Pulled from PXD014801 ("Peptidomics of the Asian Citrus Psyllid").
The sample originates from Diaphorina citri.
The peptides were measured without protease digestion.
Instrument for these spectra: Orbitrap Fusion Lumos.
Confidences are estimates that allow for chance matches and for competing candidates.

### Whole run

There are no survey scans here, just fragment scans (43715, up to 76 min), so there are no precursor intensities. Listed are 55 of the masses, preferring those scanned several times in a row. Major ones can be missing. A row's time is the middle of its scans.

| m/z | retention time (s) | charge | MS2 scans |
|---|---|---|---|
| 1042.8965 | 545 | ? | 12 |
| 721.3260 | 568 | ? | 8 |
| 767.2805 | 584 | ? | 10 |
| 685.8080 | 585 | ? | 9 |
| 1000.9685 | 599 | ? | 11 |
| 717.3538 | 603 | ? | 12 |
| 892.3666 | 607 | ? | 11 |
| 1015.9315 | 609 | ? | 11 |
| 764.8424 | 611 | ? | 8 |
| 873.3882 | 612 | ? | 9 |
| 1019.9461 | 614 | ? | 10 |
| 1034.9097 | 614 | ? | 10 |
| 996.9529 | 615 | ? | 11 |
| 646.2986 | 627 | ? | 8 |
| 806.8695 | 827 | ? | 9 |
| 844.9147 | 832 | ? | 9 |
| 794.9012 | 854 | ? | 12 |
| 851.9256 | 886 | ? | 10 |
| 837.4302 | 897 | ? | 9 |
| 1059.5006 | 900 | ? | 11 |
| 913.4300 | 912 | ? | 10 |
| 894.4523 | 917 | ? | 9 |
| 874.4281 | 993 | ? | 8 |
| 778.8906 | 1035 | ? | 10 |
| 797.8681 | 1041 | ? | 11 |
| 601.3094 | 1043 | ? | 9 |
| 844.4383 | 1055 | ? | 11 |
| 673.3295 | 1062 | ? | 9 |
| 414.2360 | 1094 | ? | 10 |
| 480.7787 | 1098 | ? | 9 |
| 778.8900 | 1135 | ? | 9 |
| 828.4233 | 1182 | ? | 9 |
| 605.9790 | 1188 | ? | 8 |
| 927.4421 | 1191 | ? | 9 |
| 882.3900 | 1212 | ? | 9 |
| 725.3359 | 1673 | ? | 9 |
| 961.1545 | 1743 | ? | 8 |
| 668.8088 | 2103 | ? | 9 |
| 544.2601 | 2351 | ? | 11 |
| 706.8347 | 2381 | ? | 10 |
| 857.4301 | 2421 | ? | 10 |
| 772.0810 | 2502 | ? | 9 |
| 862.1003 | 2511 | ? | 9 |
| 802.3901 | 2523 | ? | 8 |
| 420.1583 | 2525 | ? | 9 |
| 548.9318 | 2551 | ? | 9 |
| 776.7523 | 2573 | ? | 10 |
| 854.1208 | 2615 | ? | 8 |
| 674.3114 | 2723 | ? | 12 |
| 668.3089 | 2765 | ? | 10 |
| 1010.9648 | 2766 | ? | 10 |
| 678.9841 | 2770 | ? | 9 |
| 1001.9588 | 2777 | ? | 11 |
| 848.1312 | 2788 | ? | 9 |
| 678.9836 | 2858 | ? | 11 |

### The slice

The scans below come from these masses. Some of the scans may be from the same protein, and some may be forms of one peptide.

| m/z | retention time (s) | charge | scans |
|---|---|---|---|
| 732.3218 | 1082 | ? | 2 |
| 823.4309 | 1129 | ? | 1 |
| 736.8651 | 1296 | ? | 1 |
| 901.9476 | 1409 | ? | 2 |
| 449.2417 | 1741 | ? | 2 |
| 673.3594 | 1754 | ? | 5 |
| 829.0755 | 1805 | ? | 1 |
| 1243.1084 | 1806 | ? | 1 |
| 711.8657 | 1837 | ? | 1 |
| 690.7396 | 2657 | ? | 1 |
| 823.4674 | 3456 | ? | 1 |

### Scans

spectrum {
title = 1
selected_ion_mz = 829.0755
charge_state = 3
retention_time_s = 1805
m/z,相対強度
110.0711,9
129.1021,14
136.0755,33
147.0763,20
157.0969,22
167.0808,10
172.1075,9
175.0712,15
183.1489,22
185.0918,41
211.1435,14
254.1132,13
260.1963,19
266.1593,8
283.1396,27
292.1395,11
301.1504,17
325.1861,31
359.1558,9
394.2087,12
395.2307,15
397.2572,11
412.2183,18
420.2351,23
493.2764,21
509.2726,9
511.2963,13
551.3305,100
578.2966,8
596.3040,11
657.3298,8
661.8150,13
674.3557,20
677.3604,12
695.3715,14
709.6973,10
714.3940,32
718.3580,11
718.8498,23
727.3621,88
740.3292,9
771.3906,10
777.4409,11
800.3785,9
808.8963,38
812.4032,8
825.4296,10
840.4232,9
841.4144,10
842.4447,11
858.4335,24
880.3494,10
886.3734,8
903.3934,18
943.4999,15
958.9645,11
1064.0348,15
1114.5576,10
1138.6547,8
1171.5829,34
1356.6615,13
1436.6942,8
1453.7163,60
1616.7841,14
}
Top hit: SSPSPINSVYPGQGGNTQYPGHKI - 99%
From: Protein TFG isoform X1 (LOC103506133, A0A1S3CVP0)
Peaks accounted for: 110.0711 imm. H | 136.0755 imm. Y | 147.0763 a2 | 157.0969 int(SP-CO) | 167.0808 int(SP-H2O) | 175.0712 b2 | 183.1489 int(PI-CO) | 185.0918 int(SP) | 211.1435 int(PI) | 254.1132 b3-H2O | 260.1963 y2 | 266.1593 int(HK) | 283.1396 int(PGQ) | 292.1395 int(PGH) | 301.1504 int(NSV) | 325.1861 int(PIN) | 359.1558 b4 | 395.2307 int(PSPI) | 397.2572 y3 | 412.2183 int(SPIN) | 420.2351 int(PGHK) | 509.2726 int(PSPIN) | 551.3305 y5 | 596.3040 int(PSPINS) | 714.3940 y6 | 718.3580 y14-H2O 2+ | 718.8498 y14-NH3 2+ | 727.3621 y14 2+ | 800.3785 y15-NH3 2+ | 808.8963 y15 2+ | 825.4296 y7-NH3 | 842.4447 y7 | 858.4335 y16 2+ | 943.4999 y8 | 958.9645 y18 2+ | 1064.0348 y20 2+ | 1114.5576 y10 | 1171.5829 y11 | 1356.6615 y13 | 1436.6942 y14-NH3 | 1453.7163 y14 | 1616.7841 y15

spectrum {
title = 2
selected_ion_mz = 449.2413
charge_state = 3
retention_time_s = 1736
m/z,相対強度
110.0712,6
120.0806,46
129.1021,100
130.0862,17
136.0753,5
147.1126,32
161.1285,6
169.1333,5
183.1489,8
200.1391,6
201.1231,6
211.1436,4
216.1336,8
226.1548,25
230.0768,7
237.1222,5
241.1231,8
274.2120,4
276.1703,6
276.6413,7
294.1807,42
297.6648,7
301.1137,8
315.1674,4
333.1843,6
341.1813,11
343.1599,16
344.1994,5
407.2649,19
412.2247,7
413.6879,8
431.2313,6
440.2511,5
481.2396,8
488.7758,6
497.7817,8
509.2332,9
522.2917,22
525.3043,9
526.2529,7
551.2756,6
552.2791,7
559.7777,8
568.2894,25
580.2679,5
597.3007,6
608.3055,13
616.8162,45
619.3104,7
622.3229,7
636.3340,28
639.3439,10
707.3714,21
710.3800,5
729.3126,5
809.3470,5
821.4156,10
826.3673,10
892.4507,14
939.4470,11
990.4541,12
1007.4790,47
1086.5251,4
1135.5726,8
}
Top hit: LPKDANANDLFK - 99%
From: Uncharacterized protein LOC108252078 (LOC108252078, A0A1S4E8J2)
Peaks accounted for: 120.0806 imm. F | 129.1021 y1-H2O | 130.0862 y1-NH3 | 147.1126 y1 | 183.1489 a2 | 211.1436 b2 | 226.1548 int(PK) | 230.0768 int(ND) | 276.1703 y2-H2O | 294.1807 y2 | 301.1137 int(DAN) | 315.1674 int(KDA) | 341.1813 int(PKD) | 343.1599 int(NDL) | 407.2649 y3 | 522.2917 y4 | 525.3043 b5 | 559.7777 y10-NH3 2+ | 568.2894 y10 2+ | 597.3007 int(PKDANA) | 608.3055 y11-NH3 2+ | 616.8162 y11 2+ | 619.3104 y5-NH3 | 622.3229 b6-NH3 | 636.3340 y5 | 639.3439 b6 | 707.3714 y6 | 710.3800 b7 | 821.4156 y7 | 892.4507 y8 | 939.4470 b9 | 990.4541 y9-NH3 | 1007.4790 y9 | 1135.5726 y10

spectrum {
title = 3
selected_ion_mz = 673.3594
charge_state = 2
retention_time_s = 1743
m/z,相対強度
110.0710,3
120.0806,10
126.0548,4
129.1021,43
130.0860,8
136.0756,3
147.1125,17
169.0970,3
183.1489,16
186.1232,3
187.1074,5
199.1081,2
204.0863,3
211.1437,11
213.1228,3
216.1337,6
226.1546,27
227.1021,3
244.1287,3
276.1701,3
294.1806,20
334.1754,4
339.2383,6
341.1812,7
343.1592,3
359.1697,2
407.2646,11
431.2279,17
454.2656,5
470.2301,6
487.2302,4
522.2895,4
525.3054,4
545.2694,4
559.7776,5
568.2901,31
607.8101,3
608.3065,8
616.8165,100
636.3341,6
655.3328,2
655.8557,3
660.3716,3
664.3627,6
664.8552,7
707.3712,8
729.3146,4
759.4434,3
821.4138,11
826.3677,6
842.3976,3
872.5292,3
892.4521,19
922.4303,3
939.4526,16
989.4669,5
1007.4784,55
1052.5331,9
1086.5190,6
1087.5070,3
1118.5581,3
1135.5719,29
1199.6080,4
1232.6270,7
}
Same neutral mass as scan 2, at another charge and at about the same time. Shared peaks include scan 2's y5, y6, y7, y8, y9, y10, y10 2+ and y11 2+.
Top hit: LPKDANANDLFK - 99%
From: Uncharacterized protein LOC108252078 (LOC108252078, A0A1S4E8J2)
Peaks accounted for: 120.0806 imm. F | 129.1021 y1-H2O | 130.0860 y1-NH3 | 147.1125 y1 | 183.1489 a2 | 211.1437 b2 | 216.1337 int(KD-CO) | 226.1546 int(PK) | 244.1287 int(KD) | 276.1701 y2-H2O | 294.1806 y2 | 339.2383 b3 | 341.1812 int(PKD) | 343.1592 int(NDL) | 407.2646 y3 | 454.2656 b4 | 470.2301 b9 2+ | 522.2895 y4 | 525.3054 b5 | 559.7776 y10-NH3 2+ | 568.2901 y10 2+ | 607.8101 y11-H2O 2+ | 608.3065 y11-NH3 2+ | 616.8165 y11 2+ | 636.3341 y5 | 707.3712 y6 | 821.4138 y7 | 892.4521 y8 | 922.4303 b9-NH3 | 939.4526 b9 | 989.4669 y9-H2O | 1007.4784 y9 | 1052.5331 b10 | 1135.5719 y10 | 1199.6080 b11 | 1232.6270 y11

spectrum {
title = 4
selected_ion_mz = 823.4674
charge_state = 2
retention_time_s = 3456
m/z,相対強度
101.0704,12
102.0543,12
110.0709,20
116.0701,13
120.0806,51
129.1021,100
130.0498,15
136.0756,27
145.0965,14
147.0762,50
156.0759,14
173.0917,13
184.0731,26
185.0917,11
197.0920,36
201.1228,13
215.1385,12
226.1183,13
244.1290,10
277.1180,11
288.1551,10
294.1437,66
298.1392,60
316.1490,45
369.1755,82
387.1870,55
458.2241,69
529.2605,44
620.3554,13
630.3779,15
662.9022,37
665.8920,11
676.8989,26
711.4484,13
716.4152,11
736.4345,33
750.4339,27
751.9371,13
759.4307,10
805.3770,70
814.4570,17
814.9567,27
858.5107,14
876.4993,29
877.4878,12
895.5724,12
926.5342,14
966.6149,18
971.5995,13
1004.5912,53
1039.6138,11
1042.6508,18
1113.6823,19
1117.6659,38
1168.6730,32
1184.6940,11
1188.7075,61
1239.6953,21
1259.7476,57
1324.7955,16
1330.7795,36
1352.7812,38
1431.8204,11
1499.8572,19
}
Top hit: [+42.0106]-TATAAALKRLEALFQ - 99%
From: Uncharacterized protein LOC108251946 (LOC108251946, A0A3Q0IQW1)
Peaks accounted for: 101.0704 imm. Q | 102.0543 imm. E | 116.0701 a1 | 120.0806 imm. F | 130.0498 y1-NH3 | 145.0965 int(AT-CO) | 147.0762 y1 | 173.0917 int(AT) | 197.0920 b2-H2O | 226.1183 int(ATA-H2O) | 244.1290 int(ATA) | 277.1180 y2-NH3 | 288.1551 a3 | 294.1437 y2 | 298.1392 b3-H2O | 316.1490 b3 | 369.1755 b4-H2O | 387.1870 b4 | 458.2241 b5 | 529.2605 b6 | 620.3554 b12 2+ | 630.3779 y11 2+ | 665.8920 y12 2+ | 676.8989 b13 2+ | 716.4152 y13 2+ | 750.4339 b14 2+ | 751.9371 y14 2+ | 814.4570 precursor-H2O 2+ | 814.9567 precursor-NH3 2+ | 876.4993 y7 | 926.5342 b9 | 1004.5912 y8 | 1039.6138 b10 | 1117.6659 y9 | 1168.6730 b11 | 1188.7075 y10 | 1239.6953 b12 | 1259.7476 y11 | 1324.7955 a13 | 1330.7795 y12 | 1352.7812 b13 | 1431.8204 y13 | 1499.8572 b14

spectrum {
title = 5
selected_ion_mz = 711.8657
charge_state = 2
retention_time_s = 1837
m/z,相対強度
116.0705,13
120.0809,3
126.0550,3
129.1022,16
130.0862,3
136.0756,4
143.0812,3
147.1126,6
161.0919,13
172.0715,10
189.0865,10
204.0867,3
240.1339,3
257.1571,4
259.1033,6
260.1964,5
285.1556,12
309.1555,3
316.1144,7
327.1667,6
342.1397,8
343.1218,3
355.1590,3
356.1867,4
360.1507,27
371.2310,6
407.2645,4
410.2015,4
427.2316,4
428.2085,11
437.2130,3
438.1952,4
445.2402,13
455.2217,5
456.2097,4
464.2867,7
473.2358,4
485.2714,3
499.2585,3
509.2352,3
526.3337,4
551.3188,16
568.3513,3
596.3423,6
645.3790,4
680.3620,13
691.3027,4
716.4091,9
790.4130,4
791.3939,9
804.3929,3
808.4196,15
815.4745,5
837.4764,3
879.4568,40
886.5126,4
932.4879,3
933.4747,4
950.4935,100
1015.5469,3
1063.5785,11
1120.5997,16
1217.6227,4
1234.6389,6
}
Top hit: TSNGIAAQESGFLK - 99%
From: Endocuticle structural glycoprotein SgAbd-2-like (LOC103514153, A0A1S3DGD9)
Peaks accounted for: 120.0809 imm. F | 129.1022 y1-H2O | 130.0862 y1-NH3 | 143.0812 int(AA) | 147.1126 y1 | 161.0919 a2 | 172.0715 int(NG) | 189.0865 b2 | 259.1033 int(SNG) | 260.1964 y2 | 285.1556 int(NGI) | 342.1397 b4-H2O | 343.1218 b4-NH3 | 360.1507 b4 | 407.2645 y3 | 445.2402 a5 | 455.2217 b5-H2O | 456.2097 b5-NH3 | 464.2867 y4 | 473.2358 b5 | 551.3188 y5 | 680.3620 y6 | 790.4130 y7-H2O | 791.3939 y7-NH3 | 808.4196 y7 | 879.4568 y8 | 932.4879 y9-H2O | 933.4747 y9-NH3 | 950.4935 y9 | 1063.5785 y10 | 1120.5997 y11 | 1217.6227 y12-NH3 | 1234.6389 y12

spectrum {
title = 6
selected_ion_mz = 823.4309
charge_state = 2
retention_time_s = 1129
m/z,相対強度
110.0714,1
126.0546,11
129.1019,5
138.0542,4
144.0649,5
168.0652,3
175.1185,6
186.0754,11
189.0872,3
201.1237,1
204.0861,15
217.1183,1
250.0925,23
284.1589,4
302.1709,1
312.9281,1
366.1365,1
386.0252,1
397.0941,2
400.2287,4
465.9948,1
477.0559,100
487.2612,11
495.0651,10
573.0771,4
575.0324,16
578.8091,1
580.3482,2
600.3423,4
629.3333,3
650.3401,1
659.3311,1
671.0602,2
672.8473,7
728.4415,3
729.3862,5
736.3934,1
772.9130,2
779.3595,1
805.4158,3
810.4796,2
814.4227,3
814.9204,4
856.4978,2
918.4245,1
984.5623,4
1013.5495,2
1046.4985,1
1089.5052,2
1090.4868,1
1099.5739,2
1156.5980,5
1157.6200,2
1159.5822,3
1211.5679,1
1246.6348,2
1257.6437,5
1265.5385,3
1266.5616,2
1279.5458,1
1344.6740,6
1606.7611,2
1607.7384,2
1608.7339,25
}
Top hit: TSISTGDQQKISPQR - 99%
From: Facilitated trehalose transporter Tret1-2 homolog isoform X1 (LOC103505098, A0A3Q0IJ59)
Peaks accounted for: 175.1185 y1 | 189.0872 b2 | 284.1589 b3-H2O | 302.1709 b3 | 400.2287 y3 | 487.2612 y4 | 578.8091 y10 2+ | 600.3423 y5 | 629.3333 y11 2+ | 672.8473 y12 2+ | 728.4415 y6 | 729.3862 y13 2+ | 772.9130 y14 2+ | 814.4227 precursor-H2O 2+ | 814.9204 precursor-NH3 2+ | 856.4978 y7 | 918.4245 b9 | 984.5623 y8 | 1046.4985 b10 | 1099.5739 y9 | 1156.5980 y10 | 1159.5822 b11 | 1246.6348 b12 | 1257.6437 y11 | 1344.6740 y12

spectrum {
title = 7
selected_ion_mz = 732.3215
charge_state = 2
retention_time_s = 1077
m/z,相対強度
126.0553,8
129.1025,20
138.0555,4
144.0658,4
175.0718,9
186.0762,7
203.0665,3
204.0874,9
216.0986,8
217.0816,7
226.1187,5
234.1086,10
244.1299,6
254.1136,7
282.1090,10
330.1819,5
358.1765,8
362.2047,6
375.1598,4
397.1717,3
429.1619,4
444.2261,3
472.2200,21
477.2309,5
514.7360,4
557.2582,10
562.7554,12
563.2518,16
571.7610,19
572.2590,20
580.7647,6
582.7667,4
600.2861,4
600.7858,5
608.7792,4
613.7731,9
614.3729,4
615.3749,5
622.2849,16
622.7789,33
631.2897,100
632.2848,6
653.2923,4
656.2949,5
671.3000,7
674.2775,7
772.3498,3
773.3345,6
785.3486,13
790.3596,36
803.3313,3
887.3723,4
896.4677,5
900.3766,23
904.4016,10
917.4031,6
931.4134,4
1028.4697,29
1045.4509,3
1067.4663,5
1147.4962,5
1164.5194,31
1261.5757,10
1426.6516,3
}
Top hit: DSPPYNPSEDKNT - 99%
From: Uncharacterized protein LOC108252544 isoform X1 (LOC108252544, A0A3Q0IVF5)
Peaks accounted for: 175.0718 a2 | 203.0665 b2 | 216.0986 y2-H2O | 217.0816 y2-NH3 | 234.1086 y2 | 244.1299 int(DK) | 282.1090 b3-H2O | 358.1765 int(PPY) | 362.2047 y3 | 397.1717 b4 | 429.1619 int(PSED) | 472.2200 int(PPYN) | 477.2309 y4 | 557.2582 int(PSEDK) | 582.7667 y10 2+ | 622.2849 y11-H2O 2+ | 622.7789 y11-NH3 2+ | 631.2897 y11 2+ | 671.3000 int(PSEDKN) | 674.2775 b6 | 772.3498 y7-H2O | 773.3345 y7-NH3 | 790.3596 y7 | 887.3723 y8-NH3 | 904.4016 y8 | 1067.4663 y9 | 1147.4962 y10-NH3 | 1164.5194 y10 | 1261.5757 y11

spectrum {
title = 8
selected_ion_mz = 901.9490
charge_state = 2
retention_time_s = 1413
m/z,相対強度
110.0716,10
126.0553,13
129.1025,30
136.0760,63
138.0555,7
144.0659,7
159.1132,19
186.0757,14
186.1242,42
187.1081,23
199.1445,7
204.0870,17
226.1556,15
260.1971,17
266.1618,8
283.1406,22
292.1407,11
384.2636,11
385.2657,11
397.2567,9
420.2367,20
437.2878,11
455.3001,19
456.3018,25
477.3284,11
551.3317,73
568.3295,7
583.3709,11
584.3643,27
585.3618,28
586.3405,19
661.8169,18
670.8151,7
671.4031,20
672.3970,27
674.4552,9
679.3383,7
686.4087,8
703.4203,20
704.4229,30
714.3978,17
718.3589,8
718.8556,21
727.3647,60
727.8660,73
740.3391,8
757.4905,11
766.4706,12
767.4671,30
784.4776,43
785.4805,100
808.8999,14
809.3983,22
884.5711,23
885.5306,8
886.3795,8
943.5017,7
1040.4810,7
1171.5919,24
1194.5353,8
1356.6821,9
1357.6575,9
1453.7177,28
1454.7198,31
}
Relative to scan 1, this peptide measures about 682.32 Da lighter. The peaks in common include scan 1's y5, y6, y8, y11, y13, y14, y14 2+ and y15 2+.
Top hit: SVYPGQGGNTQYPGHKI - 99%
From: Protein TFG isoform X1 (LOC103506133, A0A1S3CVP0)
Peaks accounted for: 110.0716 imm. H | 136.0760 imm. Y | 159.1132 a2 | 187.1081 b2 | 260.1971 y2 | 283.1406 int(PGQ) | 292.1407 int(PGH) | 397.2567 y3 | 420.2367 int(PGHK) | 551.3317 y5 | 714.3978 y6 | 718.3589 y14-H2O 2+ | 718.8556 y14-NH3 2+ | 727.3647 y14 2+ | 727.8660 y14 2+ isotope | 808.8999 y15 2+ | 809.3983 y15 2+ isotope | 943.5017 y8 | 1171.5919 y11 | 1356.6821 y13 | 1453.7177 y14 | 1454.7198 y14 isotope

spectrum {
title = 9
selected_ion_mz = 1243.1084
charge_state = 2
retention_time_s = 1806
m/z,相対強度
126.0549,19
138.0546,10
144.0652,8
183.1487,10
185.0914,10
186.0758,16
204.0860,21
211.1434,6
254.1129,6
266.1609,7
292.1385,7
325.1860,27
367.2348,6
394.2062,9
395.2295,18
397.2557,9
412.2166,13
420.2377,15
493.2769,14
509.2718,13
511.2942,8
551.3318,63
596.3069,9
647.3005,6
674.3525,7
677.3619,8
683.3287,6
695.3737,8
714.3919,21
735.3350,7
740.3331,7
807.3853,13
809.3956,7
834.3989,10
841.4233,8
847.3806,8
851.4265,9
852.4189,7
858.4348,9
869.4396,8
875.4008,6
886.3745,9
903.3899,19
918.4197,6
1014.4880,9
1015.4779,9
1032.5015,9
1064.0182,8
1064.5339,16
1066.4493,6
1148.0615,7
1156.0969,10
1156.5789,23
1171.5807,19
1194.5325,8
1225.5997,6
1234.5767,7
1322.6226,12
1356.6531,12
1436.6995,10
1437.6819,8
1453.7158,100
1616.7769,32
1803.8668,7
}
Same neutral mass as scan 1, at another charge and at about the same time. Shared peaks include that scan's y5, y6, y11, y13, y14, y15, y16 2+ and y20 2+.
Top hit: SSPSPINSVYPGQGGNTQYPGHKI - 90%
From: Protein TFG isoform X1 (LOC103506133, A0A1S3CVP0)
Peaks accounted for: 183.1487 int(PI-CO) | 185.0914 int(SP) | 211.1434 int(PI) | 254.1129 b3-H2O | 266.1609 int(HK) | 292.1385 int(PGH) | 325.1860 int(PIN) | 395.2295 int(PSPI) | 397.2557 y3 | 412.2166 int(SPIN) | 420.2377 int(PGHK) | 509.2718 int(PSPIN) | 551.3318 y5 | 596.3069 int(PSPINS) | 674.3525 int(PINSVY) | 683.3287 b7 | 714.3919 y6 | 851.4265 b9-H2O | 852.4189 b9-NH3 | 858.4348 y16 2+ | 869.4396 b9 | 1014.4880 b10-H2O | 1015.4779 b10-NH3 | 1032.5015 b10 | 1064.0182 y20 2+ | 1156.0969 y22 2+ | 1171.5807 y11 | 1234.5767 precursor-NH3 2+ | 1356.6531 y13 | 1436.6995 y14-NH3 | 1453.7158 y14 | 1616.7769 y15

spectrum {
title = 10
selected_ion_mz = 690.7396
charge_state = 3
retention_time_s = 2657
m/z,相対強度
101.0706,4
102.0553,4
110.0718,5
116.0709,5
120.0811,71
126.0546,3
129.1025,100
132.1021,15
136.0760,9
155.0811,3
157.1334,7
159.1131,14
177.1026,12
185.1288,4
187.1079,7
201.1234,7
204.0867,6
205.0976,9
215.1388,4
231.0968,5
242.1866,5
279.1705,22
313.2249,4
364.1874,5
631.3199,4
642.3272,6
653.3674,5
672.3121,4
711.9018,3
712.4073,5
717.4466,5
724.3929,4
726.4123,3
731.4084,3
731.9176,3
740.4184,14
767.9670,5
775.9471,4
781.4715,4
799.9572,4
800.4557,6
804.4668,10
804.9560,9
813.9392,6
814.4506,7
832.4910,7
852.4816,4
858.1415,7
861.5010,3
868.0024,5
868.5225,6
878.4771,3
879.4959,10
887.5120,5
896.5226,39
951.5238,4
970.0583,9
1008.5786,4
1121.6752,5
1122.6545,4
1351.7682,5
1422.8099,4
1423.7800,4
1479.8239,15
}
Top hit: ALKPGGAEKIKQVLTEAGFL - 99%
From: 4-hydroxy-2-oxoglutarate aldolase, mitochondrial-like (LOC103507739, A0A3Q0IQ28)
Peaks accounted for: 101.0706 imm. Q | 102.0553 imm. E | 120.0811 imm. F | 132.1021 y1 | 157.1334 a2 | 185.1288 b2 | 279.1705 y2 | 313.2249 b3 | 717.4466 b14 2+ | 724.3929 b8 | 767.9670 b15 2+ | 832.4910 b16 2+ | 868.0024 b17 2+ | 879.4959 y17 2+ | 887.5120 b18-H2O 2+ | 896.5226 b18 2+ | 970.0583 b19 2+

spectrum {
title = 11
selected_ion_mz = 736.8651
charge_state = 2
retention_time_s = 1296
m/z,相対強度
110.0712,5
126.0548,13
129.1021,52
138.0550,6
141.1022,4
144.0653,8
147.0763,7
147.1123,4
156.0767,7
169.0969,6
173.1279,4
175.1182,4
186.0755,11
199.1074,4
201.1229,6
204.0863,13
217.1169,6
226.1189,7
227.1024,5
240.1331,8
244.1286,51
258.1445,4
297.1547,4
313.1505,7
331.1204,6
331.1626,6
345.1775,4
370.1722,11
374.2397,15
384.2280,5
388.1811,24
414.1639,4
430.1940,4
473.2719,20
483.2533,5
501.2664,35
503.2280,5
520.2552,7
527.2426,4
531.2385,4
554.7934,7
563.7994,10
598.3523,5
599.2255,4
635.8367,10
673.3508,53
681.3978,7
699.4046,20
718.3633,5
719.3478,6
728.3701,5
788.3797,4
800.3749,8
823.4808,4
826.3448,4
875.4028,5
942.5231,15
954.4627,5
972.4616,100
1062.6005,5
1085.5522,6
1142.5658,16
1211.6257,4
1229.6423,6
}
Top hit: SDKGLPSDPSDGGIK - 99%
From: Protein TFG isoform X1 (LOC103506133, A0A1S3CVP0)
Peaks accounted for: 129.1021 y1-H2O | 147.1123 y1 | 244.1286 int(DK) | 313.1505 b3-H2O | 331.1626 b3 | 370.1722 b4-H2O | 374.2397 y4 | 388.1811 b4 | 414.1639 int(PSDGG) | 473.2719 a5 | 483.2533 b5-H2O | 501.2664 b5 | 527.2426 int(PSDGGI) | 635.8367 y13 2+ | 673.3508 y7 | 788.3797 y8 | 800.3749 b8 | 875.4028 y9 | 954.4627 y10-H2O | 972.4616 y10 | 1085.5522 y11 | 1142.5658 y12

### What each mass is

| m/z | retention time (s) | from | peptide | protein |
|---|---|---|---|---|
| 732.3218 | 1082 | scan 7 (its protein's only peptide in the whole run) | DSPPYNPSEDKNT | Uncharacterized protein LOC108252544 isoform X1 (A0A3Q0IVF5) (rests on one peptide) |
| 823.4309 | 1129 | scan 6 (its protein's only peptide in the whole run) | TSISTGDQQKISPQR | Facilitated trehalose transporter Tret1-2 homolog isoform X1 (A0A3Q0IJ59) (rests on one peptide) |
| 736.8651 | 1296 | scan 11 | SDKGLPSDPSDGGIK | Protein TFG isoform X1 (A0A1S3CVP0) |
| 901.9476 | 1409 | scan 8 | SVYPGQGGNTQYPGHKI | Protein TFG isoform X1 (A0A1S3CVP0) |
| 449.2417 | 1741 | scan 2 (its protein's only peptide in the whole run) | LPKDANANDLFK | Uncharacterized protein LOC108252078 (A0A1S4E8J2) (rests on one peptide) |
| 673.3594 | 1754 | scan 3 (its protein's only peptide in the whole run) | LPKDANANDLFK | Uncharacterized protein LOC108252078 (A0A1S4E8J2) (rests on one peptide) |
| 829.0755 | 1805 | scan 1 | SSPSPINSVYPGQGGNTQYPGHKI | Protein TFG isoform X1 (A0A1S3CVP0) |
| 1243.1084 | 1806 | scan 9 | SSPSPINSVYPGQGGNTQYPGHKI | Protein TFG isoform X1 (A0A1S3CVP0) |
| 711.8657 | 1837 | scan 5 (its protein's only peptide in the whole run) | TSNGIAAQESGFLK | Endocuticle structural glycoprotein SgAbd-2-like (A0A1S3DGD9) (rests on one peptide) |
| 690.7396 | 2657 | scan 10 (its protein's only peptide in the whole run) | ALKPGGAEKIKQVLTEAGFL | 4-hydroxy-2-oxoglutarate aldolase, mitochondrial-like (A0A3Q0IQ28) (rests on one peptide) |
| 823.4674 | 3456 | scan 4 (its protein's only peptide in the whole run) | [+42.0106]-TATAAALKRLEALFQ | Uncharacterized protein LOC108251946 (A0A3Q0IQW1) (rests on one peptide) |

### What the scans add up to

- Scans 1, 8, 9 and 11: 3 peptides of Protein TFG isoform X1 (LOC103506133, A0A1S3CVP0). These scans cover residues 195-209 and 313-336 of its 336 residues.